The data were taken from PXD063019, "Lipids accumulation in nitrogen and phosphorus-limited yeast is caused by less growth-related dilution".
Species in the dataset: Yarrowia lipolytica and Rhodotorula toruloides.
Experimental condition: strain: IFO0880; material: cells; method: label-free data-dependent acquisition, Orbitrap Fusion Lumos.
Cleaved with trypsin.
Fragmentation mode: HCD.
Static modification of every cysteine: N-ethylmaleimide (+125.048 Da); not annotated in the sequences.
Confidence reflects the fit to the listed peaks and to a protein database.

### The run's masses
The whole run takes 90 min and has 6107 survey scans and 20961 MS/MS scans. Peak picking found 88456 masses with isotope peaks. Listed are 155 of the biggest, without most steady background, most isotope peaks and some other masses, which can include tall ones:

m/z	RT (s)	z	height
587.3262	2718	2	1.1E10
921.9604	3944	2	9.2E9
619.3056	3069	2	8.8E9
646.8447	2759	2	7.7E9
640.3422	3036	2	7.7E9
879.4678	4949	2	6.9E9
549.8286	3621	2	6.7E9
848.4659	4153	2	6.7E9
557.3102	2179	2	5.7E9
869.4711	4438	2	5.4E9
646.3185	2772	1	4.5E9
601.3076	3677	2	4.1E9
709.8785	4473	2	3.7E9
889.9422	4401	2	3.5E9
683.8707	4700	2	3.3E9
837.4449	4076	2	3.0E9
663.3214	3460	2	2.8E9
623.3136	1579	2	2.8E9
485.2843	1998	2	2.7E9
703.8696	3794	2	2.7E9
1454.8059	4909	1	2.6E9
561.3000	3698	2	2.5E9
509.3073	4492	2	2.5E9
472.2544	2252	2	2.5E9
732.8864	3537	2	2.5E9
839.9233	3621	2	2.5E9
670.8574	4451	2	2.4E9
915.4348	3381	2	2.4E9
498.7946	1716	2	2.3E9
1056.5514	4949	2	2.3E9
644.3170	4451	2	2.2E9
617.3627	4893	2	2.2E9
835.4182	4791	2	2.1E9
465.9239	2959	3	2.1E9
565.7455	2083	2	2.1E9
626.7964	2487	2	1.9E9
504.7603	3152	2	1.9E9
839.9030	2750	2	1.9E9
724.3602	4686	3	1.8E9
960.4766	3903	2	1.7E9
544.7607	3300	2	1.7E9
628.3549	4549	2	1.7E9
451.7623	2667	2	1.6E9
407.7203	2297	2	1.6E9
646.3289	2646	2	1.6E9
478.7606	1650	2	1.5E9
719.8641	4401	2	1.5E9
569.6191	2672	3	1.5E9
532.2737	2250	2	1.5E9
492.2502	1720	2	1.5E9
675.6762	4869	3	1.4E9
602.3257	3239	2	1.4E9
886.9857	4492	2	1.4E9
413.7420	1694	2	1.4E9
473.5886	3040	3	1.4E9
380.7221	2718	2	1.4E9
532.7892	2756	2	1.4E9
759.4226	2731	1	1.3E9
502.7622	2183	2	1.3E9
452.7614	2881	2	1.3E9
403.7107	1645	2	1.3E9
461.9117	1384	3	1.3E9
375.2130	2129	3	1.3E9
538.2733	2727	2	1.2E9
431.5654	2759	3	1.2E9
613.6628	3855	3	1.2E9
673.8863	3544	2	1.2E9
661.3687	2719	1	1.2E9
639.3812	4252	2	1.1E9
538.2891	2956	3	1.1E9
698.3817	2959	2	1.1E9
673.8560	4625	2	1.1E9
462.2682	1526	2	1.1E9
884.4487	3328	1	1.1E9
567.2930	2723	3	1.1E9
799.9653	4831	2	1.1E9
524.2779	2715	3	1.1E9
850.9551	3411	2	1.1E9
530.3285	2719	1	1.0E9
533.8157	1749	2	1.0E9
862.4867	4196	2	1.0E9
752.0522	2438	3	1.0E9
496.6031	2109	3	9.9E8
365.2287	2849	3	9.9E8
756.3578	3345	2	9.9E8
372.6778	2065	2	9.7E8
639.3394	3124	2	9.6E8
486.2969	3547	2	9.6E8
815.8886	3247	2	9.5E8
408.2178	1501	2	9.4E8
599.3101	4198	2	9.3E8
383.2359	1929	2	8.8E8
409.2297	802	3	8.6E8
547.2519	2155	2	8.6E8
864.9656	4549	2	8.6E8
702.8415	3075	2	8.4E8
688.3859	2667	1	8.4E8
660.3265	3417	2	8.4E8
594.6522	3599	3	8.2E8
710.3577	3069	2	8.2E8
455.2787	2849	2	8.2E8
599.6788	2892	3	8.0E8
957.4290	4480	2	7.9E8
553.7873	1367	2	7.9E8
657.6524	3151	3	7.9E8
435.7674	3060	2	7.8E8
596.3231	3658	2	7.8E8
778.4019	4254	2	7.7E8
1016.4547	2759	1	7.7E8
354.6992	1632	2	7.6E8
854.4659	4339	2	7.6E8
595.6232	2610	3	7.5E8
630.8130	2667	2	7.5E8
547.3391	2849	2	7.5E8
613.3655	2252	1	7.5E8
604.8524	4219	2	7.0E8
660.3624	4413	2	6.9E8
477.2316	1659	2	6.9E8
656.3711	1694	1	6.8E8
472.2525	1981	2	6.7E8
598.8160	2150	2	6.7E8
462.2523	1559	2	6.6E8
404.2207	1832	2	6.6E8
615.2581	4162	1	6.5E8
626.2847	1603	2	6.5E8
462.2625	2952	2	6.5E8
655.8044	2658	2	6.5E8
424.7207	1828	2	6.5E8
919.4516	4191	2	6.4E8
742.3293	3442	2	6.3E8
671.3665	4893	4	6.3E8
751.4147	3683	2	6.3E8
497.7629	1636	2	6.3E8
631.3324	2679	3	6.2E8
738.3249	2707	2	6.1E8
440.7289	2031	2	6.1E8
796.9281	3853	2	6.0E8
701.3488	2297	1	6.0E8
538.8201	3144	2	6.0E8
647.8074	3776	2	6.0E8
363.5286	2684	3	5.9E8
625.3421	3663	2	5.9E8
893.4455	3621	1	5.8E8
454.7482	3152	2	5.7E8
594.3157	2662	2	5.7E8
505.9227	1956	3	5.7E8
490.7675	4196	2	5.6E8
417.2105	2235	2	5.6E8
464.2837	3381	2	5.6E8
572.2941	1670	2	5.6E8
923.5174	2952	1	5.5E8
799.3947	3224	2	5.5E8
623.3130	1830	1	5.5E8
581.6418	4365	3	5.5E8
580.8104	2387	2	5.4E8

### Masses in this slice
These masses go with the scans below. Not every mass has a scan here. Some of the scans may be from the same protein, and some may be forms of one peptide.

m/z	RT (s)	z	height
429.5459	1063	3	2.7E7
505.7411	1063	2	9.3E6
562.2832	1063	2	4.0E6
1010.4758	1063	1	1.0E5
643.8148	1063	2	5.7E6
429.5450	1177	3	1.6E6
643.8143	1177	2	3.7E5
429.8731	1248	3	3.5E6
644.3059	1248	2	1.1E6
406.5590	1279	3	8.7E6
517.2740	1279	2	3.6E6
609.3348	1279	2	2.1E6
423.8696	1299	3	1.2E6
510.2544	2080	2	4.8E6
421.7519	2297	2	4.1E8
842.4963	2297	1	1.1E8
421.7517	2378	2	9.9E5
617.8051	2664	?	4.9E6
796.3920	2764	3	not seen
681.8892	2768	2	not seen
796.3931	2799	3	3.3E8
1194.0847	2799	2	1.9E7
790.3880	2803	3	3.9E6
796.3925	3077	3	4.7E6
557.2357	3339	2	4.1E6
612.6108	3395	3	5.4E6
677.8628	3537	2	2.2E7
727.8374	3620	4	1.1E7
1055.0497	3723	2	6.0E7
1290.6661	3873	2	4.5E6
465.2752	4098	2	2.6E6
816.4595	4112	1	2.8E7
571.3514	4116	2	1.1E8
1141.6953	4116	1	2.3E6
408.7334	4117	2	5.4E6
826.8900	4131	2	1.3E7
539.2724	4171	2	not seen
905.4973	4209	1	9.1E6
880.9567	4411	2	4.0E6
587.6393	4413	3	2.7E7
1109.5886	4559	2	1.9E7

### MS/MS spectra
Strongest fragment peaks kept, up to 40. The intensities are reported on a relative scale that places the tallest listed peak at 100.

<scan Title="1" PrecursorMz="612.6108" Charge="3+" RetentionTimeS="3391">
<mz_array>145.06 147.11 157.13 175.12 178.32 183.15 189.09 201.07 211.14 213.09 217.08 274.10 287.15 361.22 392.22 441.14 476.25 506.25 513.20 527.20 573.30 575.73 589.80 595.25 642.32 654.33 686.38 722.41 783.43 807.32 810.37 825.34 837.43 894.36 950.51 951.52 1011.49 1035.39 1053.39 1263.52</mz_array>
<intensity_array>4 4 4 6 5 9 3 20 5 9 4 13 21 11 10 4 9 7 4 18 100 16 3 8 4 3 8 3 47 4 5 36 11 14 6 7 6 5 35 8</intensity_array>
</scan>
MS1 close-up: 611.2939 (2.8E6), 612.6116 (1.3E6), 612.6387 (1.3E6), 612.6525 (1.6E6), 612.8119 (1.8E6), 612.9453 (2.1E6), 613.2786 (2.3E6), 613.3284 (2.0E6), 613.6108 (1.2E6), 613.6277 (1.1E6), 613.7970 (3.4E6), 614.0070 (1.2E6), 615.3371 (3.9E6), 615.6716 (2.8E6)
Ranked matches:
1. ERPDDPDCPLPDVSR (confident)
Protein: 3-hydroxyisobutyryl-CoA hydrolase (FGENESH: predicted gene_7.106, A0A0K3CH59)
Fragment matches: 175.12 y1; 183.15 int(PL-CO); 211.14 int(PL); 213.09 int(PD); 287.15 y5++; 361.22 y3; 392.22 y7++; 441.14 int(PDC); 476.25 y4; 506.25 y8++; 527.20 b8++; 573.30 y5; 575.73 b9++; 595.25 b5-H2O; 686.38 y6; 783.43 y7; 807.32 b7-H2O; 825.34 b7; 1011.49 y8; 1035.39 b8-H2O; 1053.39 b8; 1263.52 b10

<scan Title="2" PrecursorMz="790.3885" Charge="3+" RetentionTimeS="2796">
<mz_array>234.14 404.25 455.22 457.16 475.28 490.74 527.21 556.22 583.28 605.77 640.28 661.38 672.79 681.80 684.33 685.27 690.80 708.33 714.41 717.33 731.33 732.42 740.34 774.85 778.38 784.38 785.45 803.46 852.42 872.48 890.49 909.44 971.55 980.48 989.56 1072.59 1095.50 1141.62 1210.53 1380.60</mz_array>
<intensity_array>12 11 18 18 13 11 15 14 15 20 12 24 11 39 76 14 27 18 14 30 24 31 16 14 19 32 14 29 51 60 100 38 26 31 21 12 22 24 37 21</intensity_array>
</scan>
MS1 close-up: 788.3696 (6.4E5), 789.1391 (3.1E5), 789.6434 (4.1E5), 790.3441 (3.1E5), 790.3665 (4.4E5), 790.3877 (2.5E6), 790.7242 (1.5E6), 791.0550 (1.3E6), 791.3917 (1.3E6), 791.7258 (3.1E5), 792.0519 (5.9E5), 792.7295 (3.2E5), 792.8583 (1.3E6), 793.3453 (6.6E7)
Ranked matches:
1. RPAEETPAGADDS(-h2o)TVSAASVAGLSK (possible)
2. RPAEETPAGADDST(-h2o)VSAASVAGLSK (possible)
Protein: FK506-binding protein (FGENESH: predicted gene_3.656, A0A0K3C9D8)
Fragment matches for the first candidate: 234.14 y2; 404.25 y4; 455.22 b9++; 475.28 y5; 490.74 b10++; 527.21 int(PAGADD); 583.28 b5; 605.77 b12++; 640.28 b13++; 661.38 y7; 681.80 b14-H2O++; 684.33 b6; 690.80 b14++; 714.41 y8-H2O; 731.33 b15-H2O++; 732.42 y8; 740.34 b15++; 774.85 b16-H2O++; 784.38 prec-H2O+++; 785.45 y9-H2O; 803.46 y9; 852.42 b8; 872.48 y10-H2O; 890.49 y10; 909.44 b9; 971.55 y11-H2O; 980.48 b10; 989.56 y11; 1072.59 y12-H2O; 1095.50 b11; 1141.62 y13-H2O; 1210.53 b12; 1380.60 b14

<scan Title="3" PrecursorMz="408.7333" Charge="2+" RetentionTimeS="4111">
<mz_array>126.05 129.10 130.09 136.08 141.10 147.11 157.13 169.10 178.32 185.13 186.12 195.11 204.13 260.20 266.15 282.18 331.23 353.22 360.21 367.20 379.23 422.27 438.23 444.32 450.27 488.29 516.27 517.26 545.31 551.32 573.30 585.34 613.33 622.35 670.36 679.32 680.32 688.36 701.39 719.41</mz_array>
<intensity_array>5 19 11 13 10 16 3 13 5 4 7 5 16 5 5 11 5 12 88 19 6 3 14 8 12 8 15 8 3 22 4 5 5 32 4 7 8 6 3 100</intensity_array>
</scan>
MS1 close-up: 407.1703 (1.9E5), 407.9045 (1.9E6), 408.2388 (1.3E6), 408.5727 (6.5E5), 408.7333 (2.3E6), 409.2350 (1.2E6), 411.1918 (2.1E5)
Ranked matches:
1. PPALAYGK (confident)
Protein: FK506-binding protein (FGENESH: predicted gene_3.656, A0A0K3C9D8)
Fragment matches: 129.10 y1-H2O; 130.09 y1-NH3; 136.08 Imm-Y; 141.10 int(PA-CO); 147.11 y1; 157.13 int(AL-CO); 169.10 int(PA); 185.13 int(AL); 186.12 y2-H2O; 195.11 b2; 204.13 y2; 266.15 b3; 282.18 int(PAL); 353.22 int(PALA); 360.21 y7++; 367.20 y3; 379.23 b4; 422.27 a5; 438.23 y4; 450.27 b5; 551.32 y5; 573.30 int(PALAYG); 585.34 a6; 613.33 b6; 622.35 y6; 670.36 b7; 719.41 y7

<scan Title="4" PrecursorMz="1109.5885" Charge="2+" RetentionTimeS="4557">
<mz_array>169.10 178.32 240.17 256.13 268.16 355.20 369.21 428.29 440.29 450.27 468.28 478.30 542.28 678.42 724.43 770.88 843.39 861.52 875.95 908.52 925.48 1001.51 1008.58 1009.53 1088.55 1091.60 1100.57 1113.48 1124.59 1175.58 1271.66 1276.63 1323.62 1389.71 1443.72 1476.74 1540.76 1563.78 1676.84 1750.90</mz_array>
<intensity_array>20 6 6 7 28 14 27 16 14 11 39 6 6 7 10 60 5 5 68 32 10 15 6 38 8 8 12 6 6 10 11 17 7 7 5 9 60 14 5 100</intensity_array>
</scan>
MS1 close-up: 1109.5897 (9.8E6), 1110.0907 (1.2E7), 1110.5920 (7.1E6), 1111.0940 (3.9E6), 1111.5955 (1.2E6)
Ranked matches:
1. LSPAVPLPGDFSEPSPAQPIAK (probable)
Protein: Uncharacterized protein (FGENESH: predicted gene_2.336, A0A0K3CDS5)
Fragment matches: 169.10 int(PA); 256.13 int(SPA); 268.16 int(PAV); 355.20 int(SPAV); 369.21 b4; 428.29 y4; 440.29 a5; 450.27 b5-H2O; 468.28 b5; 478.30 int(PAVPL); 678.42 b7; 724.43 y7; 770.88 y15++; 875.95 y17++; 908.52 y9; 925.48 y18++; 1009.53 y20++; 1124.59 y11; 1271.66 y12; 1389.71 b14-H2O; 1443.72 y14; 1476.74 b15-H2O; 1540.76 y15; 1750.90 y17

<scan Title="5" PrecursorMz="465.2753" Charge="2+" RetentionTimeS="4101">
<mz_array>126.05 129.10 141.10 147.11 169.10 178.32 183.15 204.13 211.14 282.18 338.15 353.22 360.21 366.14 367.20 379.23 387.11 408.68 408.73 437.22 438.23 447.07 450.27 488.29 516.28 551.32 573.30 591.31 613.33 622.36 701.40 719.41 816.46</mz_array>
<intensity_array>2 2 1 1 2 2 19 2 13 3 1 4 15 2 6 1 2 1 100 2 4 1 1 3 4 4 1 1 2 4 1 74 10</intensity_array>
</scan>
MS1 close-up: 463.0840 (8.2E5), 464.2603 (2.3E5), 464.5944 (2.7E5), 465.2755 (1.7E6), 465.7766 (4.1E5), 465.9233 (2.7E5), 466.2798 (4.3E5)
Relative to scan 3, this peptide measures about 113.08 Da heavier. Shared peaks include scan 3's y1, y2, y3, y4, y5, y6, y7 and y7++. Moved by the same mass: scan 3's b3 to 379.23 (b4 here).
Ranked matches:
1. IPPALAYGK (confident)
Protein: FK506-binding protein (FGENESH: predicted gene_3.656, A0A0K3C9D8)
Fragment matches: 129.10 y1-H2O; 141.10 int(PA-CO); 147.11 y1; 169.10 int(PA); 183.15 a2; 204.13 y2; 211.14 b2; 282.18 int(PAL); 353.22 int(PALA); 360.21 y7++; 367.20 y3; 379.23 b4; 408.73 y8++; 438.23 y4; 450.27 int(PPALA); 516.28 int(PALAY); 551.32 y5; 573.30 int(PALAYG); 613.33 int(PPALAY); 622.36 y6; 719.41 y7; 816.46 y8

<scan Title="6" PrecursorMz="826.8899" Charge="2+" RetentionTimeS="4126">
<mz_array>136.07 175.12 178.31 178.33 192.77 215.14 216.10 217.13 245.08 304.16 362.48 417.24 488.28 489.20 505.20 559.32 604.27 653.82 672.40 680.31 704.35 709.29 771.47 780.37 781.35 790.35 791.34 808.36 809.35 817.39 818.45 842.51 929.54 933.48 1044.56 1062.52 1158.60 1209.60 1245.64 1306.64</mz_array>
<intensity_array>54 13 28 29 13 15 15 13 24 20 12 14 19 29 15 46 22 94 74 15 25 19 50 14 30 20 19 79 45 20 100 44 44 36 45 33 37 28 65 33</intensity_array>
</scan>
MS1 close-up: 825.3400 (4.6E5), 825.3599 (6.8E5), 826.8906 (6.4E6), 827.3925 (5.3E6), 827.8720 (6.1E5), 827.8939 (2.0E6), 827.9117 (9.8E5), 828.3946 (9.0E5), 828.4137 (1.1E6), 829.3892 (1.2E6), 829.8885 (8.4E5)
Ranked matches:
1. EDYSNDSAVLAALER (confident)
Protein: BY PROTMAP: gi|472587970|gb|EMS25466.1| a-pheromone processing metallopeptidase ste23 [Rhodosporidium toruloides NP11] gi|647401526|emb|CDR47827.1| RHTO0S15e02498g1_1 [Rhodosporidium toruloides] (FGENESH: predicted gene_7.431, A0A0K3CI54)
Fragment matches: 136.07 Imm-Y; 175.12 y1; 245.08 b2; 304.16 y2; 417.24 y3; 488.28 y4; 559.32 y5; 672.40 y6; 771.47 y7; 842.51 y8; 929.54 y9; 1044.56 y10; 1158.60 y11; 1245.64 y12

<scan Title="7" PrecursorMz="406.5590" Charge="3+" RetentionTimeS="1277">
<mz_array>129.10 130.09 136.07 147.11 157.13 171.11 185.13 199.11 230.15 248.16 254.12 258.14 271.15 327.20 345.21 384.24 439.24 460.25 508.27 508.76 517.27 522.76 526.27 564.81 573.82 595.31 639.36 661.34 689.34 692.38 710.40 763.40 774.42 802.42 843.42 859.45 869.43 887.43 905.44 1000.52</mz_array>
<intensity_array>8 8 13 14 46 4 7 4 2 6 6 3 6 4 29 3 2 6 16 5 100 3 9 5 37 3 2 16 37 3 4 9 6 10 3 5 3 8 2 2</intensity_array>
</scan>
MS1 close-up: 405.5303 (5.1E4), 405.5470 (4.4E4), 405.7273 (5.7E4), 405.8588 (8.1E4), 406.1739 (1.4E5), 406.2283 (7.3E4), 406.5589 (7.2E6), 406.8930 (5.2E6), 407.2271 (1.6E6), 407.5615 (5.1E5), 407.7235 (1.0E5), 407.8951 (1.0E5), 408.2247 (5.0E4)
Ranked matches:
1. ALNRPASYPTK (confident)
Protein: RHTO0S18e00474g1_1 (RHTO0S_18e00474g, A0A061BEP9)
Fragment matches: 129.10 y1-H2O; 130.09 y1-NH3; 136.07 Imm-Y; 147.11 y1; 157.13 a2; 171.11 int(PT-CO); 185.13 b2; 199.11 int(PT); 230.15 y2-H2O; 248.16 y2; 271.15 int(NR); 327.20 y3-H2O; 345.21 y3; 384.24 int(LNR); 439.24 int(NRPA); 460.25 y8++; 508.76 y9-NH3++; 517.27 y9++; 564.81 y10-H2O++; 573.82 y10++; 595.31 y5; 692.38 b7-H2O; 710.40 b7; 763.40 y7

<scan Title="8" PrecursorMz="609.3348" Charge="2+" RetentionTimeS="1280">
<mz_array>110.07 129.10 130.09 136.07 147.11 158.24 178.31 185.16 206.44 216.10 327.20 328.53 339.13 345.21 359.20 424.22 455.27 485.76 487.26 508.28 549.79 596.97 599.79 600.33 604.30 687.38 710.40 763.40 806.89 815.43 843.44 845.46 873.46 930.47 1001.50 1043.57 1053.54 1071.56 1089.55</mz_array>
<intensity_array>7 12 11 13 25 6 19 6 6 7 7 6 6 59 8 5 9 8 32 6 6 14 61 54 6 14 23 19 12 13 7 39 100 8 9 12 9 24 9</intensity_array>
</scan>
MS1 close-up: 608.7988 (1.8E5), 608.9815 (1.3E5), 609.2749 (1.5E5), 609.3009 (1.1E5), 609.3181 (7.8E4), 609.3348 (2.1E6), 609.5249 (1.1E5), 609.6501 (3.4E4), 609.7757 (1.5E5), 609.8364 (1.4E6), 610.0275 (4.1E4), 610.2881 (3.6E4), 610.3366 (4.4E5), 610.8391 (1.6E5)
Same neutral mass as scan 7, in a different charge state and at about the same time. Recurring here: scan 7's b7, y1, y3 and y7.
Ranked matches:
1. ALNRPASYPTK (confident)
Protein: RHTO0S18e00474g1_1 (RHTO0S_18e00474g, A0A061BEP9)
Fragment matches: 129.10 y1-H2O; 130.09 y1-NH3; 136.07 Imm-Y; 147.11 y1; 327.20 y3-H2O; 345.21 y3; 455.27 b4; 485.76 b9++; 508.28 y4; 600.33 prec-H2O++; 710.40 b7; 763.40 y7; 845.46 a8; 873.46 b8; 1043.57 a10; 1053.54 b10-H2O; 1071.56 b10

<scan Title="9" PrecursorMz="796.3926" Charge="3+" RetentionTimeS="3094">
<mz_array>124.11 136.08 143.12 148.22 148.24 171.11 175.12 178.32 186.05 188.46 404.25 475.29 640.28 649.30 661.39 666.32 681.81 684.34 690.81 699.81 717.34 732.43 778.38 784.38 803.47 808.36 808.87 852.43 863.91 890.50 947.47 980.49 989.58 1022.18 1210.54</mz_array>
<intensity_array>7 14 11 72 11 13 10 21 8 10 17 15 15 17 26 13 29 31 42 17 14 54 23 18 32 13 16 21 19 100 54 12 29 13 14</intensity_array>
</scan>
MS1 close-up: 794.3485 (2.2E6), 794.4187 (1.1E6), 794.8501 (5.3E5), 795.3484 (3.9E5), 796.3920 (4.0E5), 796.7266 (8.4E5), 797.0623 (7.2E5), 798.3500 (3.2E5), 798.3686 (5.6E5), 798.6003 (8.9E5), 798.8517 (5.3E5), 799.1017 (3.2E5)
Ranked matches:
1. RPAEETPAGADDSTVSAASVAGLSK (probable)
Protein: FK506-binding protein (FGENESH: predicted gene_3.656, A0A0K3C9D8)
Fragment matches: 171.11 int(VA); 404.25 y4; 475.29 y5; 640.28 b13-H2O++; 649.30 b13++; 661.39 y7; 666.32 b6-H2O; 684.34 b6; 690.81 b14-H2O++; 699.81 b14++; 732.43 y8; 803.47 y9; 852.43 b8; 863.91 b18++; 890.50 y10; 980.49 b10; 989.58 y11; 1210.54 b12

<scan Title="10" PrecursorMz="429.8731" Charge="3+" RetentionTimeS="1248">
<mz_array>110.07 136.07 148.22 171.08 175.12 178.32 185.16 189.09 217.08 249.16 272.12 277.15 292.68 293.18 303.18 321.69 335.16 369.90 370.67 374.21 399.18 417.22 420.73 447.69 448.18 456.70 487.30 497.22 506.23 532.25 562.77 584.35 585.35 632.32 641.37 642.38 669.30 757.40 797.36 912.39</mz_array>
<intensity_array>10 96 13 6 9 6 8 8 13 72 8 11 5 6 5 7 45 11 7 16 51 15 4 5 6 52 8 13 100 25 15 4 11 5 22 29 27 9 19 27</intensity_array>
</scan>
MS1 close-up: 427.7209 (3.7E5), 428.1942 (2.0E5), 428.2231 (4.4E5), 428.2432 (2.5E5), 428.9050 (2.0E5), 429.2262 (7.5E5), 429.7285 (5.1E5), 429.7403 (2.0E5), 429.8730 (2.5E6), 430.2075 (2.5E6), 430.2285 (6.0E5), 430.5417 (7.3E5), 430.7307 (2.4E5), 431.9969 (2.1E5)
Ranked matches:
1. YIVN(deam)GAHDQNR (confident)
Protein: RHTO0S18e00474g1_1 (RHTO0S_18e00474g, A0A061BEP9)
Fragment matches: 110.07 Imm-H; 136.07 Imm-Y; 175.12 y1; 249.16 a2; 272.12 int(VN(deam)G); 277.15 b2; 335.16 y5++; 370.67 y6++; 399.18 y7++; 417.22 y3; 447.69 y8-H2O++; 448.18 y8-NH3++; 456.70 y8++; 497.22 y9-H2O++; 506.23 y9++; 532.25 y4; 562.77 y10++; 669.30 y5; 797.36 y7; 912.39 y8

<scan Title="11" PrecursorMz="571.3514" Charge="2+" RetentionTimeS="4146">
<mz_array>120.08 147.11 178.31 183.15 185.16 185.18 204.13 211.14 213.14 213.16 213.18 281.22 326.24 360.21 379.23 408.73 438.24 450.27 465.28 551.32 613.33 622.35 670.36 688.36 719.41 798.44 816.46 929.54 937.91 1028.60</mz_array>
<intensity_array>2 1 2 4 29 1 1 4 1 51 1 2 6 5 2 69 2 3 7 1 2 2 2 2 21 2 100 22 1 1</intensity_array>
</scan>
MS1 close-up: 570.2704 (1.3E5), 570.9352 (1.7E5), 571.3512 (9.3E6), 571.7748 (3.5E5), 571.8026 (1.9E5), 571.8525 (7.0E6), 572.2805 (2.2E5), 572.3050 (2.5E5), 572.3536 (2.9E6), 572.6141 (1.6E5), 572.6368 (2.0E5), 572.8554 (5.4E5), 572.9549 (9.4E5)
Relative to scan 5, this peptide measures about 212.15 Da heavier. Recurring here: that scan's y2, y4, y5, y6, y7, y7++, y8 and y8++.
Ranked matches:
1. LVIPPALAYGK (confident)
Protein: FK506-binding protein (FGENESH: predicted gene_3.656, A0A0K3C9D8)
Fragment matches: 147.11 y1; 183.15 int(IP-CO); 185.16 a2; 204.13 y2; 211.14 int(IP); 213.16 b2; 326.24 b3; 360.21 y7++; 379.23 int(IPPA); 408.73 y8++; 438.24 y4; 450.27 int(PPALA); 465.28 y9++; 551.32 y5; 613.33 int(PPALAY); 622.35 y6; 719.41 y7; 816.46 y8; 929.54 y9; 1028.60 y10

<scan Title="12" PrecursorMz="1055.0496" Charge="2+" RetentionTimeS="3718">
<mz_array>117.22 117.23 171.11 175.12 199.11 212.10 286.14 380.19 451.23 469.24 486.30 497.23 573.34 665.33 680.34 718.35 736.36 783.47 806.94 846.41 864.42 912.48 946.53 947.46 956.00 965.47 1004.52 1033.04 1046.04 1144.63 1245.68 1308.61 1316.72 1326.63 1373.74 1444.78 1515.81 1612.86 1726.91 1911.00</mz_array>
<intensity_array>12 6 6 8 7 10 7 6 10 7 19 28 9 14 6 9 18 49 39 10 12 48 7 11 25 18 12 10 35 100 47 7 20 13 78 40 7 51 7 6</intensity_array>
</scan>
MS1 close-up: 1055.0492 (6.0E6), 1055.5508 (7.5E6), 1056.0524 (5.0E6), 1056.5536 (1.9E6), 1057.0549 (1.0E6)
Ranked matches:
1. TPSPNPAAGATPTYPLSPTLR (confident)
Protein: RGS domain-containing protein (FGENESH: predicted gene_10.241, A0A0K3CKQ8)
Fragment matches: 171.11 a2; 175.12 y1; 199.11 b2; 212.10 int(PN); 286.14 b3; 380.19 int(PNPA); 451.23 int(PNPAA); 469.24 a5; 486.30 y4; 497.23 b5; 573.34 y5; 665.33 b7; 718.35 b8-H2O; 736.36 b8; 783.47 y7; 806.94 y16++; 846.41 b10-H2O; 864.42 b10; 912.48 y18++; 946.53 y8; 947.46 b11-H2O; 956.00 y19++; 965.47 b11; 1004.52 y20++; 1046.04 prec-H2O++; 1144.63 y10; 1245.68 y11; 1308.61 b14-H2O; 1316.72 y12; 1326.63 b14; 1373.74 y13; 1444.78 y14; 1515.81 y15; 1612.86 y16; 1726.91 y17; 1911.00 y19

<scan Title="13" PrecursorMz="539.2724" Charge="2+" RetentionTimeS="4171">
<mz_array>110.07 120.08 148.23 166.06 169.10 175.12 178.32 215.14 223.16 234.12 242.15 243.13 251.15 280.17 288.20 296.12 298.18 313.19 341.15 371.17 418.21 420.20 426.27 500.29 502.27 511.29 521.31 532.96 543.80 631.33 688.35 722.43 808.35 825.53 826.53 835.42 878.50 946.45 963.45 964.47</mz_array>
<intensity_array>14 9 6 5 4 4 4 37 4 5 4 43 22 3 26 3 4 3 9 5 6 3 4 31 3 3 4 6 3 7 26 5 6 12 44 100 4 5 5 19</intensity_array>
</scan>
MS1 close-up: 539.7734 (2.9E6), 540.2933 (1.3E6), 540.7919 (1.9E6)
Ranked matches:
1. IEFGMPDLR (confident)
Protein: BY PROTMAP: gi|472587970|gb|EMS25466.1| a-pheromone processing metallopeptidase ste23 [Rhodosporidium toruloides NP11] gi|647401526|emb|CDR47827.1| RHTO0S15e02498g1_1 [Rhodosporidium toruloides] (FGENESH: predicted gene_7.431, A0A0K3CI54)
Fragment matches: 120.08 Imm-F; 175.12 y1; 215.14 a2; 243.13 b2; 288.20 y2; 418.21 y7++; 500.29 y4; 631.33 y5; 688.35 y6; 835.42 y7; 946.45 y8-H2O; 964.47 y8

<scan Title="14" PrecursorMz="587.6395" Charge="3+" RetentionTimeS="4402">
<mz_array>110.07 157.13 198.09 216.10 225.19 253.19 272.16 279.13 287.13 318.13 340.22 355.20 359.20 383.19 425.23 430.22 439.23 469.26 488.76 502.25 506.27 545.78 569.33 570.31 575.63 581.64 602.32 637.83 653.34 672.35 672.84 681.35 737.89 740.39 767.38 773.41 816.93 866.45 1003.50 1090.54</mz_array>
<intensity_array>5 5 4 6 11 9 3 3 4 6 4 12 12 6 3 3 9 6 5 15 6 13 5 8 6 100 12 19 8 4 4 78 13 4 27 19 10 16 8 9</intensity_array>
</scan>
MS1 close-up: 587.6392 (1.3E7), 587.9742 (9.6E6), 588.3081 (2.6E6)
Ranked matches:
1. QSAISALSHVNFFPSR (confident)
Protein: isoleucine--tRNA ligase (FGENESH: predicted gene_7.413, A0A0K3CHQ3)
Fragment matches: 110.07 Imm-H; 198.09 b2-H2O; 216.10 b2; 272.16 int(SAI); 287.13 b3; 359.20 y3; 383.19 b4-NH3; 439.23 b9-H2O++; 488.76 b10-H2O++; 502.25 y8++; 506.27 y4; 545.78 y9++; 581.64 prec-H2O+++; 602.32 y10++; 637.83 y11++; 653.34 y5; 672.35 y12-H2O++; 672.84 y12-NH3++; 681.35 y12++; 737.89 y13++; 740.39 b8-H2O; 767.38 y6; 773.41 y14++; 816.93 y15++; 866.45 y7; 1003.50 y8; 1090.54 y9

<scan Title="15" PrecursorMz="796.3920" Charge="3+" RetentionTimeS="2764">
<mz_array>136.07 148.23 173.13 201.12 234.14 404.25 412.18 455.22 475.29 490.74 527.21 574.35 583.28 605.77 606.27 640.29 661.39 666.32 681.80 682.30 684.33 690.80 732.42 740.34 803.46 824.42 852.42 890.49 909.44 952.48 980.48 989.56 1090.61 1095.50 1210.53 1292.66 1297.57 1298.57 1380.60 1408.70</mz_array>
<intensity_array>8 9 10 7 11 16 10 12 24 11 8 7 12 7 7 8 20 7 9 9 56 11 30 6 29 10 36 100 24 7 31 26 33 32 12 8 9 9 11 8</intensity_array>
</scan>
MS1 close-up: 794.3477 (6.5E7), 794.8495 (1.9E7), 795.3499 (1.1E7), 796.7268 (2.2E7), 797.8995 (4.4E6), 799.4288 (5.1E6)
The same precursor as scan 9, but 6 min earlier. Recurring here: that scan's b12, y4, y5, y7, y8, y9, y10 and y11.
Ranked matches:
1. RPAEETPAGADDSTVSAASVAGLSK (confident)
Protein: FK506-binding protein (FGENESH: predicted gene_3.656, A0A0K3C9D8)
Fragment matches: 173.13 int(TV-CO); 201.12 int(TV); 234.14 y2; 404.25 y4; 412.18 int(PAGAD); 455.22 b9++; 475.29 y5; 490.74 b10++; 527.21 int(PAGADD); 574.35 y6; 583.28 b5; 605.77 b12++; 606.27 b12++ 13C; 661.39 y7; 666.32 b6-H2O; 684.33 b6; 690.80 b14-H2O++; 732.42 y8; 740.34 b15-H2O++; 803.46 y9; 824.42 a8; 852.42 b8; 890.49 y10; 909.44 b9; 952.48 a10; 980.48 b10; 989.56 y11; 1090.61 y12; 1095.50 b11; 1210.53 b12; 1292.66 y14; 1297.57 b13; 1298.57 b13 13C; 1380.60 b14-H2O

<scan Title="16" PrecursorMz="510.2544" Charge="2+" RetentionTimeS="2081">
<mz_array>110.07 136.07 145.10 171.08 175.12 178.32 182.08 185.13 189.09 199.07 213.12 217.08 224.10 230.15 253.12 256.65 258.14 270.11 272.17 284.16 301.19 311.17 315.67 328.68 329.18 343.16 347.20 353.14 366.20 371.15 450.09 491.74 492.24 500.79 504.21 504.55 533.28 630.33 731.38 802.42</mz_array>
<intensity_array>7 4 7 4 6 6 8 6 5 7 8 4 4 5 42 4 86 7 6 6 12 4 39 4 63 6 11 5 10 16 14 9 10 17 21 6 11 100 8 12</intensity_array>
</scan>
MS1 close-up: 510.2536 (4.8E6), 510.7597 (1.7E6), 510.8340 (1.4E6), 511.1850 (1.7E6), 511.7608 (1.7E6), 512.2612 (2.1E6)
Ranked matches:
1. ESATPWATR selected as M+1 (confident)
Protein: Transmembrane 9 superfamily member (RHTO0S_06e03422g, A0A061AWM5)
Fragment matches: 175.12 y1; 189.09 a2; 199.07 b2-H2O; 217.08 b2; 258.14 y4-H2O++; 270.11 b3-H2O; 315.67 y5++; 347.20 y3; 366.20 y6++; 371.15 b4-H2O; 533.28 y4; 630.33 y5; 731.38 y6; 802.42 y7

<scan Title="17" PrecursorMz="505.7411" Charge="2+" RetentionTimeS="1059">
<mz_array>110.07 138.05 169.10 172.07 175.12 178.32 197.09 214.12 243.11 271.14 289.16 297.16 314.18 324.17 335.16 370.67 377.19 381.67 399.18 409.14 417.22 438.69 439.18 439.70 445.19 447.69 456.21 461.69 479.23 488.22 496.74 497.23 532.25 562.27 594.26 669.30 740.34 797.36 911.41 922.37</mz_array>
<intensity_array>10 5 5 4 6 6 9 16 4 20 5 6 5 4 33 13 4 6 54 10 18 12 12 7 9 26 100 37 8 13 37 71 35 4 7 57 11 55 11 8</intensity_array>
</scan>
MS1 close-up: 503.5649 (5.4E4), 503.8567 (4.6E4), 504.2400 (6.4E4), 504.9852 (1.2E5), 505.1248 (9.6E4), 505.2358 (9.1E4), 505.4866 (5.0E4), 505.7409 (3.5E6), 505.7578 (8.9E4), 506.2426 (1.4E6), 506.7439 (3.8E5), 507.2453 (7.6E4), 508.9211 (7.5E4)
Relative to scan 10, this peptide measures about 277.13 Da lighter. The peaks in common include scan 10's y1, y3, y4, y5, y5++, y6++, y7 and y7++.
Ranked matches:
1. VNGAHDQNR (confident)
Protein: RHTO0S18e00474g1_1 (RHTO0S_18e00474g, A0A061BEP9)
Fragment matches: 110.07 Imm-H; 172.07 int(NG); 175.12 y1; 197.09 b2-NH3; 214.12 b2; 243.11 int(QN); 271.14 b3; 289.16 y2; 324.17 b4-H2O; 335.16 y5++; 370.67 y6++; 399.18 y7++; 417.22 y3; 447.69 y8-NH3++; 456.21 y8++; 479.23 b5; 496.74 prec-H2O++; 497.23 prec-NH3++; 532.25 y4; 594.26 b6; 669.30 y5; 740.34 y6; 797.36 y7; 911.41 y8

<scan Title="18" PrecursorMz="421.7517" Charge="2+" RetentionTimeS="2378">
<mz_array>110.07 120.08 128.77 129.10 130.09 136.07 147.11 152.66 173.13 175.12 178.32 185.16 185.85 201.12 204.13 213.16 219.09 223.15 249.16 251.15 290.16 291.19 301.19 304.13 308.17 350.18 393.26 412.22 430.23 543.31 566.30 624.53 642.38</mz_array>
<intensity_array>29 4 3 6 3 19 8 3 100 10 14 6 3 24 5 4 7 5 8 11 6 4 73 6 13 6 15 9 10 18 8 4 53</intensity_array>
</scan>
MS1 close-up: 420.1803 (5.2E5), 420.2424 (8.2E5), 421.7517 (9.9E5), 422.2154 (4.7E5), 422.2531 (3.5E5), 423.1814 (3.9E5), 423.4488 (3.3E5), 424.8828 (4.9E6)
Ranked matches:
1. SIVLEPGK (probable)
2. SLVIEPGK (unlikely)
Protein: FK506-binding protein (FGENESH: predicted gene_3.656, A0A0K3C9D8)
Fragment matches for the first candidate: 129.10 y1-H2O; 130.09 y1-NH3; 147.11 y1; 173.13 a2; 185.16 int(IV-CO); 201.12 b2; 204.13 y2; 213.16 int(IV); 301.19 y3; 412.22 y4-H2O; 430.23 y4; 543.31 y5; 642.38 y6

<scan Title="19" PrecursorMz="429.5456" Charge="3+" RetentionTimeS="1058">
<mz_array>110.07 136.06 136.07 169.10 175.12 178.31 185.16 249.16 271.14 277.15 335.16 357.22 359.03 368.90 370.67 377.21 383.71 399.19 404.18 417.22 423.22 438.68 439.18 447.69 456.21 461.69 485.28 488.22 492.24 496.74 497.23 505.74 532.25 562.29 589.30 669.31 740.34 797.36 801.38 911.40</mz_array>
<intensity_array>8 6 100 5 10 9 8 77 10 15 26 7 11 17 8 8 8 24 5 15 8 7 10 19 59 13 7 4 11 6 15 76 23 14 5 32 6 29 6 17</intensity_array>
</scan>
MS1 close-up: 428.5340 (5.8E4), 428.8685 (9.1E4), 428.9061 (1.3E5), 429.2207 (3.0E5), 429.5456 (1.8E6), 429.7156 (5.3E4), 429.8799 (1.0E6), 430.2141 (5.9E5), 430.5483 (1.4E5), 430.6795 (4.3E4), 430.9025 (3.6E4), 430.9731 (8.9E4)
Compared with scan 10, this peptide measures about 0.98 Da lighter. Shared peaks include that scan's y1, y3, y4, y5, y5++, y6++, y7 and y7++. Shifted by that mass, divided by the ion's charge: that scan's y8 to 911.40, y8++ to 456.21, y9++ to 505.74, y10++ to 562.29.
Ranked matches:
1. YIVNGAHDQNR (confident)
Protein: RHTO0S18e00474g1_1 (RHTO0S_18e00474g, A0A061BEP9)
Fragment matches: 110.07 Imm-H; 136.07 Imm-Y; 175.12 y1; 249.16 a2; 271.14 int(VNG); 277.15 b2; 335.16 y5++; 370.67 y6++; 399.19 y7++; 417.22 y3; 447.69 y8-NH3++; 456.21 y8++; 496.74 y9-H2O++; 497.23 y9-NH3++; 505.74 y9++; 532.25 y4; 562.29 y10++; 669.31 y5; 740.34 y6; 797.36 y7; 911.40 y8

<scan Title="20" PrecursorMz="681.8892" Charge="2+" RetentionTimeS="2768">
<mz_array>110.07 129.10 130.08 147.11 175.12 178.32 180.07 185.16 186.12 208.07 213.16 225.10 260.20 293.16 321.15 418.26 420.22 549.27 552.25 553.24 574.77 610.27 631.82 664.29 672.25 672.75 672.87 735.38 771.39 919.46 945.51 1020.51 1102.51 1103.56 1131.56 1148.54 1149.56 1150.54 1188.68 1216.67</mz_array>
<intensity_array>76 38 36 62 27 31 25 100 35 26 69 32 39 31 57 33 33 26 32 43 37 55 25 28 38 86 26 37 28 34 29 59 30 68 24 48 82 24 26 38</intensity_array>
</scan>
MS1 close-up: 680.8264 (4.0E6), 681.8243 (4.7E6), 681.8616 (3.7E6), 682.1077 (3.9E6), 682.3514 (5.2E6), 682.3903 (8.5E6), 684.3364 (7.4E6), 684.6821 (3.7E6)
Ranked matches:
1. TRGSIYGPITGIK (probable)
Protein: RGS domain-containing protein (FGENESH: predicted gene_10.241, A0A0K3CKQ8)
Fragment matches: 129.10 y1-H2O; 130.08 y1-NH3; 147.11 y1; 260.20 y2; 418.26 y4; 672.87 prec-H2O++; 735.38 b7; 945.51 b9; 1103.56 b11; 1216.67 b12

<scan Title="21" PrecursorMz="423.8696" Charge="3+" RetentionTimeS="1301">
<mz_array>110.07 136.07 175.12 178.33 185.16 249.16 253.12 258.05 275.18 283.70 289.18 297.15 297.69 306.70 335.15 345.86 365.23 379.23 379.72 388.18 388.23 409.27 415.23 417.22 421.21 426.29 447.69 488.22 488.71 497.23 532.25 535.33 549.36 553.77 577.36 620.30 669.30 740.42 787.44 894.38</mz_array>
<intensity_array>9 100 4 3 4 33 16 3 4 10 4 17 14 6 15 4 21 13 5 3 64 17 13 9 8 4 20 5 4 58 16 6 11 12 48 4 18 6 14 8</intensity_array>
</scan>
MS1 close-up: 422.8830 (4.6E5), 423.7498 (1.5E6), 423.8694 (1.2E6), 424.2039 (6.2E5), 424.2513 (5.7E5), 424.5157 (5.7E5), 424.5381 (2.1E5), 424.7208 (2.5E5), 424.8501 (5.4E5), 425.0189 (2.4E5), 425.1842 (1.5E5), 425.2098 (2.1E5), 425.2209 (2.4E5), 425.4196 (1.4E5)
Against scan 19, the neutral mass is about 17.03 Da lighter. Recurring here: that scan's y1, y3, y4, y5 and y5++. Shifted by that mass, divided by the ion's charge: scan 19's y8 to 894.38, y8++ to 447.69, y9++ to 497.23, y10++ to 553.77.
Ranked matches:
1. YIVN(-nh3)GAHDQNR (likely)
Protein: RHTO0S18e00474g1_1 (RHTO0S_18e00474g, A0A061BEP9), if the peptide is right
Fragment matches: 110.07 Imm-H; 136.07 Imm-Y; 175.12 y1; 249.16 a2; 335.15 y5++; 417.22 y3; 447.69 y8++; 488.22 y9-H2O++; 488.71 y9-NH3++; 497.23 y9++; 532.25 y4; 553.77 y10++; 669.30 y5; 894.38 y8

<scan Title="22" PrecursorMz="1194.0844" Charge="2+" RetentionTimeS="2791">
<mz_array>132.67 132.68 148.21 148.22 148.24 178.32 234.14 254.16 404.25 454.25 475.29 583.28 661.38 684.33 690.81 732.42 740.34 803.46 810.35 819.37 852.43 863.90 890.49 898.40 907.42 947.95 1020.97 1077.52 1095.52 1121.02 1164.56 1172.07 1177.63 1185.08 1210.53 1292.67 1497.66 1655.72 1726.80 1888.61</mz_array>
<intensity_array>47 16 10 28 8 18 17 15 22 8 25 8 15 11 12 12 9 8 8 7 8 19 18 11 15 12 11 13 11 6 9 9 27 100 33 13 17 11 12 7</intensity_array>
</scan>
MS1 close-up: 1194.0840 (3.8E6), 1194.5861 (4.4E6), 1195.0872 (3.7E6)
The same neutral mass as scan 15, in a different charge state and at about the same time. Shared peaks include scan 15's y2, y4, y5, y7, y8, y9, y10 and y14.
Ranked matches:
1. RPAEETPAGADDSTVSAASVAGLSK (confident)
Protein: FK506-binding protein (FGENESH: predicted gene_3.656, A0A0K3C9D8)
Fragment matches: 234.14 y2; 254.16 b2; 404.25 y4; 454.25 b4; 475.29 y5; 583.28 b5; 661.38 y7; 684.33 b6; 690.81 b14-H2O++; 732.42 y8; 740.34 b15-H2O++; 803.46 y9; 819.37 b17-H2O++; 852.43 b8; 863.90 b18++; 890.49 y10; 898.40 b19-H2O++; 907.42 b19++; 947.95 b20-H2O++; 1020.97 b22++; 1077.52 b23++; 1095.52 b11; 1121.02 b24++; 1177.63 y13; 1185.08 prec-H2O++; 1210.53 b12; 1292.67 y14; 1497.66 b15; 1655.72 b17; 1726.80 b18

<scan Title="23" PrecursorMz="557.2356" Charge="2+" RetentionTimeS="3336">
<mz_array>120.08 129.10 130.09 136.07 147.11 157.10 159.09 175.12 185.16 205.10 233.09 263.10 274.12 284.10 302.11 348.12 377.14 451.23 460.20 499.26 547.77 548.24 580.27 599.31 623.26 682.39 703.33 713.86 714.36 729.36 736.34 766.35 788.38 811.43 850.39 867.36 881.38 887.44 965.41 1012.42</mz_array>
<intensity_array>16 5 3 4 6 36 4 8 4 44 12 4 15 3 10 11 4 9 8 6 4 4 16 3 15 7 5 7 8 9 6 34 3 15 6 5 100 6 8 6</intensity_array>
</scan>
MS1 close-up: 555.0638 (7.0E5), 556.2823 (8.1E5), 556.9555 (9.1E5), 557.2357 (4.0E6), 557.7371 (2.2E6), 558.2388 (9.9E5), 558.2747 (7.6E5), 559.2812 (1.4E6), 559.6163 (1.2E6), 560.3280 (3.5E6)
Ranked matches:
1. TMDWEFER (confident)
Protein: isoleucine--tRNA ligase (FGENESH: predicted gene_7.413, A0A0K3CHQ3)
Fragment matches: 120.08 Imm-F; 159.09 Imm-W; 175.12 y1; 205.10 a2; 233.09 b2; 274.12 int(DW-CO); 302.11 int(DW); 348.12 b3; 451.23 y3; 580.27 y4; 766.35 y5; 881.38 y6; 1012.42 y7

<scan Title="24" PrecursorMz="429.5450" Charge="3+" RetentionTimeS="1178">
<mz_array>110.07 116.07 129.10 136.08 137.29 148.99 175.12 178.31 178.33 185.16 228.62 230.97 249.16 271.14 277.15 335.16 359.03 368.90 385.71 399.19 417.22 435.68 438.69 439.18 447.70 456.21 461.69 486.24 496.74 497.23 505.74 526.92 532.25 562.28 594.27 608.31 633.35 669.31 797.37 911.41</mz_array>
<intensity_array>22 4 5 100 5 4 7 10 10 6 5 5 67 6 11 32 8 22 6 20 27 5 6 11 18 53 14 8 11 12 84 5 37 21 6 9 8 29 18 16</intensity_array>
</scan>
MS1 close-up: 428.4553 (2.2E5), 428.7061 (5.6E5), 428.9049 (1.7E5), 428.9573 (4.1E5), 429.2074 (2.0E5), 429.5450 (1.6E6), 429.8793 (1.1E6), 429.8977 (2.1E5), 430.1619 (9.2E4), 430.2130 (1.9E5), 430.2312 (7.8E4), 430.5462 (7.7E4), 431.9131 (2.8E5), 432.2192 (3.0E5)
Same precursor as scan 19, but 2 min later. Shared peaks include scan 19's y5, y5++, y7, y7++, y8, y8++, y9++ and y10++.
Ranked matches:
1. YIVNGAHDQNR (confident)
Protein: RHTO0S18e00474g1_1 (RHTO0S_18e00474g, A0A061BEP9)
Fragment matches: 110.07 Imm-H; 136.08 Imm-Y; 175.12 y1; 249.16 a2; 271.14 int(VNG); 277.15 b2; 335.16 y5++; 399.19 y7++; 417.22 y3; 447.70 y8-NH3++; 456.21 y8++; 496.74 y9-H2O++; 497.23 y9-NH3++; 505.74 y9++; 532.25 y4; 562.28 y10++; 669.31 y5; 797.37 y7; 911.41 y8

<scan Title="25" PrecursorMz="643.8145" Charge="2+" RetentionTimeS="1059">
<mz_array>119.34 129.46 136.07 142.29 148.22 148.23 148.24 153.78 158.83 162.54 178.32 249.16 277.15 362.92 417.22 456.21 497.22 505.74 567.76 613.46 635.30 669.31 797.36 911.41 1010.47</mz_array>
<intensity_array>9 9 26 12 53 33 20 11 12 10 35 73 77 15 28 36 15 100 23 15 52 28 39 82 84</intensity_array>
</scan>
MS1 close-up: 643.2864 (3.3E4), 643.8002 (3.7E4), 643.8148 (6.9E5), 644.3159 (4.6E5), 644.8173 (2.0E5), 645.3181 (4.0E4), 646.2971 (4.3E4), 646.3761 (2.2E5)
Same neutral mass as scan 19, at another charge and at about the same time. Recurring here: scan 19's b2, y3, y5, y7, y8, y8++ and y9++.
Ranked matches:
1. YIVNGAHDQNR (confident)
Protein: RHTO0S18e00474g1_1 (RHTO0S_18e00474g, A0A061BEP9)
Fragment matches: 136.07 Imm-Y; 249.16 a2; 277.15 b2; 417.22 y3; 456.21 y8++; 497.22 y9-NH3++; 505.74 y9++; 635.30 prec-NH3++; 669.31 y5; 797.36 y7; 911.41 y8; 1010.47 y9

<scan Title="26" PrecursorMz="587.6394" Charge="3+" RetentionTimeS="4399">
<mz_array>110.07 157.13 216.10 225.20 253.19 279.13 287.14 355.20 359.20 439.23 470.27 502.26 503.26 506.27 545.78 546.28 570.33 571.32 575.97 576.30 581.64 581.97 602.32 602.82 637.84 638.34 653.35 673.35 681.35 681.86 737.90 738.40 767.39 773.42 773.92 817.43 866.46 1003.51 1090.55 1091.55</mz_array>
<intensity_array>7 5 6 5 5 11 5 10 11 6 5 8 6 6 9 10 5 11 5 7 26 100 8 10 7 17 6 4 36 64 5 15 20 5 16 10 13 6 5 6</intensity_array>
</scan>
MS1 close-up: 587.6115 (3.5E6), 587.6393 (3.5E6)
The same precursor as scan 14 and at about the same time. Recurring here: that scan's y8++, y9, y9++, y10++, y11++, y12++, y13++ and y14++.
Ranked matches:
1. QSAISALSHVNFFPSR (confident)
Protein: isoleucine--tRNA ligase (FGENESH: predicted gene_7.413, A0A0K3CHQ3)
Fragment matches: 110.07 Imm-H; 216.10 b2; 287.14 b3; 359.20 y3; 439.23 b9-H2O++; 502.26 y8++; 506.27 y4; 545.78 y9++; 546.28 b11-NH3++; 581.64 prec-H2O+++; 581.97 prec-NH3+++; 602.32 y10++; 602.82 y10++ 13C; 637.84 y11++; 653.35 y5; 681.35 y12++; 737.90 y13++; 767.39 y6; 773.42 y14++; 866.46 y7; 1003.51 y8; 1090.55 y9; 1091.55 b11-NH3

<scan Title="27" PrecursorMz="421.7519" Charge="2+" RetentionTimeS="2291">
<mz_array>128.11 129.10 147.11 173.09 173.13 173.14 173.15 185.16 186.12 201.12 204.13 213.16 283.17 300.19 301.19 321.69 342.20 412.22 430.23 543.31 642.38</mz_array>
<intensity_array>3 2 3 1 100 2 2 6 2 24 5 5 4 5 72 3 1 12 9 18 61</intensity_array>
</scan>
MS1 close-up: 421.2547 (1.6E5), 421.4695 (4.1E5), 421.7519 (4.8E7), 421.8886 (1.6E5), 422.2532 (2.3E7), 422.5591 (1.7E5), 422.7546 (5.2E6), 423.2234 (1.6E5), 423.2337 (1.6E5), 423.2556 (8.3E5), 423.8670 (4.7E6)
Same precursor as scan 18. Recurring here: scan 18's b2, y1, y2, y3, y4, y5 and y6.
Ranked matches:
1. SIVLEPGK (probable)
2. SLVIEPGK (unlikely)
Protein: FK506-binding protein (FGENESH: predicted gene_3.656, A0A0K3C9D8)
Fragment matches for the first candidate: 129.10 y1-H2O; 147.11 y1; 173.13 a2; 185.16 int(IV-CO); 186.12 y2-H2O; 201.12 b2; 204.13 y2; 213.16 int(IV); 283.17 y3-H2O; 300.19 b3; 301.19 y3; 321.69 y6++; 342.20 int(VLE); 412.22 y4-H2O; 430.23 y4; 543.31 y5; 642.38 y6

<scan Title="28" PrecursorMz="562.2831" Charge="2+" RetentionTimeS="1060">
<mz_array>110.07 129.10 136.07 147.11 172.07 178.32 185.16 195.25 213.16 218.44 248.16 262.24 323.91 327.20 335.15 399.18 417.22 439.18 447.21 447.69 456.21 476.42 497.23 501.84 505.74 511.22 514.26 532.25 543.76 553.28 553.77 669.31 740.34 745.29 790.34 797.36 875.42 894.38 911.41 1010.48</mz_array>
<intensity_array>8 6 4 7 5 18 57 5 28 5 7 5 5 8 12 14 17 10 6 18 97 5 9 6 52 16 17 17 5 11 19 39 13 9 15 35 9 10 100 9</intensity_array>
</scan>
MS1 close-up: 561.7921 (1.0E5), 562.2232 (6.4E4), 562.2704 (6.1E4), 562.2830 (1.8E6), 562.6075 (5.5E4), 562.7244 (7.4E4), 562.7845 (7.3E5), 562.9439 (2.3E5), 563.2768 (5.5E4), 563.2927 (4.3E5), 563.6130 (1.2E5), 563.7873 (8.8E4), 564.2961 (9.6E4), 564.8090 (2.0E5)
Compared with scan 17, this peptide measures about 113.08 Da heavier. The two peak together, so the shorter may have broken off the longer in the ion source. Recurring here: scan 17's y4, y5, y5++, y6, y7, y7++, y8 and y8++. Moved by the same mass: scan 17's b2 to 327.20 (b3 here).
Ranked matches:
1. IVNGAHDQNR (confident)
Protein: RHTO0S18e00474g1_1 (RHTO0S_18e00474g, A0A061BEP9)
Fragment matches: 110.07 Imm-H; 172.07 int(NG); 185.16 a2; 213.16 b2; 327.20 b3; 335.15 y5++; 399.18 y7++; 417.22 y3; 447.21 y8-H2O++; 447.69 y8-NH3++; 456.21 y8++; 497.23 y9-NH3++; 505.74 y9++; 532.25 y4; 553.28 prec-H2O++; 553.77 prec-NH3++; 669.31 y5; 740.34 y6; 797.36 y7; 894.38 y8-NH3; 911.41 y8; 1010.48 y9

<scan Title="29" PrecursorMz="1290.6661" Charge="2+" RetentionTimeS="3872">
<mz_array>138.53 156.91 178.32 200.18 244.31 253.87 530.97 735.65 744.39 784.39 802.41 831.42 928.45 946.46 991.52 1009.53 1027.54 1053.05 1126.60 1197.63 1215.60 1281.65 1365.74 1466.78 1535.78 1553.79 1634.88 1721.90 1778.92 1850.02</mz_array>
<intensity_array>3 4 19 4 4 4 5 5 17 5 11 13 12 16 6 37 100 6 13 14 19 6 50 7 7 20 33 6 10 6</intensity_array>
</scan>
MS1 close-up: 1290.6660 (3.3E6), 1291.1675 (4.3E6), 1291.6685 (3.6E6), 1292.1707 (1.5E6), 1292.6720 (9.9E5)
Ranked matches:
1. AFSGISPAAGSPATPAAVPVSPAAEAASK (probable)
Protein: Uncharacterized protein (FGENESH: predicted gene_2.336, A0A0K3CDS5)
Fragment matches: 744.39 y8; 784.39 b9-H2O; 802.41 b9; 831.42 y9; 928.45 b11-H2O; 946.46 b11; 1009.53 y23++; 1027.54 y11; 1053.05 y24++; 1126.60 y12; 1197.63 y13; 1215.60 b14; 1281.65 prec-H2O++; 1365.74 y15; 1466.78 y16; 1535.78 b18-H2O; 1553.79 b18; 1634.88 y18; 1721.90 y19; 1778.92 y20

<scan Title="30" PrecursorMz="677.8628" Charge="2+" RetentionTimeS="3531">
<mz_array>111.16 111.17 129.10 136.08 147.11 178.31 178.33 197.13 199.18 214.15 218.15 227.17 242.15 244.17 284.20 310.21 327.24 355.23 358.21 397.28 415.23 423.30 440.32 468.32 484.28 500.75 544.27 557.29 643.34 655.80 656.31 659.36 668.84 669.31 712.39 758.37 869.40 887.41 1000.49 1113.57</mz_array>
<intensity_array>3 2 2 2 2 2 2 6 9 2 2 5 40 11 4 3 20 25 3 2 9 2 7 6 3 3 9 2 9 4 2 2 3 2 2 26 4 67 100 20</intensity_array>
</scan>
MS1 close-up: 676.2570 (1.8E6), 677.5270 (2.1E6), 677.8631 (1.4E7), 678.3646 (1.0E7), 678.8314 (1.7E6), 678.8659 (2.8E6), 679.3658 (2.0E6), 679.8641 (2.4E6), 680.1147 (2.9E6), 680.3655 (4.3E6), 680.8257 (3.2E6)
Ranked matches:
1. AGLILEDVEGNPK (confident)
Protein: BY PROTMAP: gi|342318991|gb|EGU10943.1| Splicing factor u2af-associated protein 2 [Rhodotorula glutinis ATCC 204091] (FGENESH: predicted gene_14.164, A0A0K3CP36)
Fragment matches: 129.10 y1-H2O; 147.11 y1; 199.18 int(LI-CO); 214.15 a3; 227.17 int(LI); 242.15 b3; 244.17 y2; 284.20 int(GLI); 327.24 a4; 355.23 b4; 358.21 y3; 397.28 int(GLIL); 415.23 y4; 440.32 a5; 468.32 b5; 500.75 y9++; 544.27 y5; 557.29 y10++; 643.34 y6; 712.39 b7; 758.37 y7; 869.40 y8-H2O; 887.41 y8; 1000.49 y9; 1113.57 y10

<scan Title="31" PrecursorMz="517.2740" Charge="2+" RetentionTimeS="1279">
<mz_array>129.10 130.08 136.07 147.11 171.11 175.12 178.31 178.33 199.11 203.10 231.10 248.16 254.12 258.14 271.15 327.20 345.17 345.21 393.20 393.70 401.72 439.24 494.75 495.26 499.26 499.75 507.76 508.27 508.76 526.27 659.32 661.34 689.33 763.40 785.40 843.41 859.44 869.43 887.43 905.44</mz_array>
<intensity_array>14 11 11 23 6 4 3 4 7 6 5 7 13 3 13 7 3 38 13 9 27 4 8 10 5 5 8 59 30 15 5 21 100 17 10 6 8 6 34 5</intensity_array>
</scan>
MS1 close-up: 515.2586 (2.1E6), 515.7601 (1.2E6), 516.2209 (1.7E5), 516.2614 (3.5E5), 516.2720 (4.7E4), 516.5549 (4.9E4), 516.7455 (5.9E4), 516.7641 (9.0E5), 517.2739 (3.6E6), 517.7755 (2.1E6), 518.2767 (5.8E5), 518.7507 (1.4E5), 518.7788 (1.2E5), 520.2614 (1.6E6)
Against scan 8, this peptide measures about 184.12 Da lighter. The two peak together, so the shorter may have broken off the longer in the ion source. The peaks in common include scan 8's y1, y3 and y7. Shifted by that mass, divided by the ion's charge: that scan's b4 to 271.15 (b2 here), b7 to 526.27 (b5 here), b8 to 689.33 (b6 here), b9++ to 393.70 (b7++ here), b10 to 887.43 (b8 here).
Ranked matches:
1. NRPASYPTK (confident)
Protein: RHTO0S18e00474g1_1 (RHTO0S_18e00474g, A0A061BEP9)
Fragment matches: 129.10 y1-H2O; 130.08 y1-NH3; 136.07 Imm-Y; 147.11 y1; 171.11 int(PT-CO); 199.11 int(PT); 248.16 y2; 254.12 b2-NH3; 271.15 b2; 327.20 y3-H2O; 345.17 b6++; 345.21 y3; 393.70 b7++; 439.24 b4; 508.27 y4; 508.76 prec-NH3++; 526.27 b5; 661.34 a6; 689.33 b6; 763.40 y7; 859.44 a8; 869.43 b8-H2O; 887.43 b8

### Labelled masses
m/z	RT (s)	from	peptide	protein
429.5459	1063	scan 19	YIVNGAHDQNR	RHTO0S18e00474g1_1 (A0A061BEP9)
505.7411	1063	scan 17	VNGAHDQNR	RHTO0S18e00474g1_1 (A0A061BEP9)
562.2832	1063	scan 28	IVNGAHDQNR	RHTO0S18e00474g1_1 (A0A061BEP9)
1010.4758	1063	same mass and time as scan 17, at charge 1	VNGAHDQNR	RHTO0S18e00474g1_1 (A0A061BEP9)
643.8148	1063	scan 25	YIVNGAHDQNR	RHTO0S18e00474g1_1 (A0A061BEP9)
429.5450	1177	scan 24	YIVNGAHDQNR	RHTO0S18e00474g1_1 (A0A061BEP9)
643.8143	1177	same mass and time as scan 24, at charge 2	YIVNGAHDQNR	RHTO0S18e00474g1_1 (A0A061BEP9)
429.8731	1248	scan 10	YIVN(deam)GAHDQNR	RHTO0S18e00474g1_1 (A0A061BEP9)
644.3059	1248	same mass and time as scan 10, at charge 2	YIVN(deam)GAHDQNR	RHTO0S18e00474g1_1 (A0A061BEP9)
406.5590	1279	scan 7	ALNRPASYPTK	RHTO0S18e00474g1_1 (A0A061BEP9)
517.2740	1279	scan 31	NRPASYPTK	RHTO0S18e00474g1_1 (A0A061BEP9)
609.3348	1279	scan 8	ALNRPASYPTK	RHTO0S18e00474g1_1 (A0A061BEP9)
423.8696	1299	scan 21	YIVN(-nh3)GAHDQNR (uncertain)	RHTO0S18e00474g1_1 (A0A061BEP9), if the peptide is right
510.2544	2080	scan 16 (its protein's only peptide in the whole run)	ESATPWATR selected as M+1	Transmembrane 9 superfamily member (A0A061AWM5) (rests on one peptide)
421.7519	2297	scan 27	SIVLEPGK	FK506-binding protein (A0A0K3C9D8)
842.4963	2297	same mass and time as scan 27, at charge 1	SIVLEPGK	FK506-binding protein (A0A0K3C9D8)
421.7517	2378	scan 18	SIVLEPGK	FK506-binding protein (A0A0K3C9D8)
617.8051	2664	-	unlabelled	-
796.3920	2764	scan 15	RPAEETPAGADDSTVSAASVAGLSK	FK506-binding protein (A0A0K3C9D8)
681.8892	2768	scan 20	TRGSIYGPITGIK	RGS domain-containing protein (A0A0K3CKQ8)
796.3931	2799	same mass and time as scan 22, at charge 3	RPAEETPAGADDSTVSAASVAGLSK	FK506-binding protein (A0A0K3C9D8)
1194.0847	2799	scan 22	RPAEETPAGADDSTVSAASVAGLSK	FK506-binding protein (A0A0K3C9D8)
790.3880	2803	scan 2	RPAEETPAGADDS(-h2o)TVSAASVAGLSK (site uncertain)	FK506-binding protein (A0A0K3C9D8)
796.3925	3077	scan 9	RPAEETPAGADDSTVSAASVAGLSK	FK506-binding protein (A0A0K3C9D8)
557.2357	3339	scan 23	TMDWEFER	isoleucine--tRNA ligase (A0A0K3CHQ3)
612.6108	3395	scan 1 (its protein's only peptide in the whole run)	ERPDDPDCPLPDVSR	3-hydroxyisobutyryl-CoA hydrolase (A0A0K3CH59) (rests on one peptide)
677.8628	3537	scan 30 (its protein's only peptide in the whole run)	AGLILEDVEGNPK	BY PROTMAP: gi|342318991|gb|EGU10943.1| Splicing factor u2af-associated protein 2 [Rhodotorula glutinis ATCC 204091] (A0A0K3CP36) (rests on one peptide)
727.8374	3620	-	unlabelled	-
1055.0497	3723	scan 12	TPSPNPAAGATPTYPLSPTLR	RGS domain-containing protein (A0A0K3CKQ8)
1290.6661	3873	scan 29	AFSGISPAAGSPATPAAVPVSPAAEAASK	Uncharacterized protein (A0A0K3CDS5)
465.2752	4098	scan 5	IPPALAYGK	FK506-binding protein (A0A0K3C9D8)
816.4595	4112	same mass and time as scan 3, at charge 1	PPALAYGK	FK506-binding protein (A0A0K3C9D8)
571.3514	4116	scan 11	LVIPPALAYGK	FK506-binding protein (A0A0K3C9D8)
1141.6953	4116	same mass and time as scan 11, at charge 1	LVIPPALAYGK	FK506-binding protein (A0A0K3C9D8)
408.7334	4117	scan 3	PPALAYGK	FK506-binding protein (A0A0K3C9D8)
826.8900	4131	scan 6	EDYSNDSAVLAALER	BY PROTMAP: gi|472587970|gb|EMS25466.1| a-pheromone processing metallopeptidase ste23 [Rhodosporidium toruloides NP11] gi|647401526|emb|CDR47827.1| RHTO0S15e02498g1_1 [Rhodosporidium toruloides] (A0A0K3CI54)
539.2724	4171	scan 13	IEFGMPDLR	BY PROTMAP: gi|472587970|gb|EMS25466.1| a-pheromone processing metallopeptidase ste23 [Rhodosporidium toruloides NP11] gi|647401526|emb|CDR47827.1| RHTO0S15e02498g1_1 [Rhodosporidium toruloides] (A0A0K3CI54)
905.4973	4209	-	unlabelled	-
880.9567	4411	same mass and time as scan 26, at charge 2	QSAISALSHVNFFPSR	isoleucine--tRNA ligase (A0A0K3CHQ3)
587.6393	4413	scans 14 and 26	QSAISALSHVNFFPSR	isoleucine--tRNA ligase (A0A0K3CHQ3)
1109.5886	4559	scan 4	LSPAVPLPGDFSEPSPAQPIAK	Uncharacterized protein (A0A0K3CDS5)

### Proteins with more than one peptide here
- Scans 2, 3, 5, 9, 11, 15, 18, 22 and 27: 5 peptides of FK506-binding protein (FGENESH: predicted gene_3.656, A0A0K3C9D8). These scans cover residues 33-40, 215-239 and 363-373 of its 395 residues.
- Scans 4 and 29: 2 peptides of Uncharacterized protein (FGENESH: predicted gene_2.336, A0A0K3CDS5). These scans cover residues 14-35 and 504-532 of its 570 residues.
- Scans 6 and 13: 2 peptides of BY PROTMAP: gi|472587970|gb|EMS25466.1| a-pheromone processing metallopeptidase ste23 [Rhodosporidium toruloides NP11] gi|647401526|emb|CDR47827.1| RHTO0S15e02498g1_1 [Rhodosporidium toruloides] (FGENESH: predicted gene_7.431, A0A0K3CI54). These scans cover residues 314-322 and 1006-1020 of its 1070 residues.
- Scans 7, 8, 10, 17, 19, 24, 25, 28 and 31: 5 peptides of RHTO0S18e00474g1_1 (RHTO0S_18e00474g, A0A061BEP9). These scans cover residues 46-56 and 75-85 of its 403 residues. Scan 21 may belong here too.
- Scans 12 and 20: 2 peptides of RGS domain-containing protein (FGENESH: predicted gene_10.241, A0A0K3CKQ8). These scans cover residues 89-101 and 150-170 of its 424 residues.
- Scans 14, 23 and 26: 2 peptides of isoleucine--tRNA ligase (FGENESH: predicted gene_7.413, A0A0K3CHQ3). These scans cover residues 201-208 and 511-526 of its 1081 residues.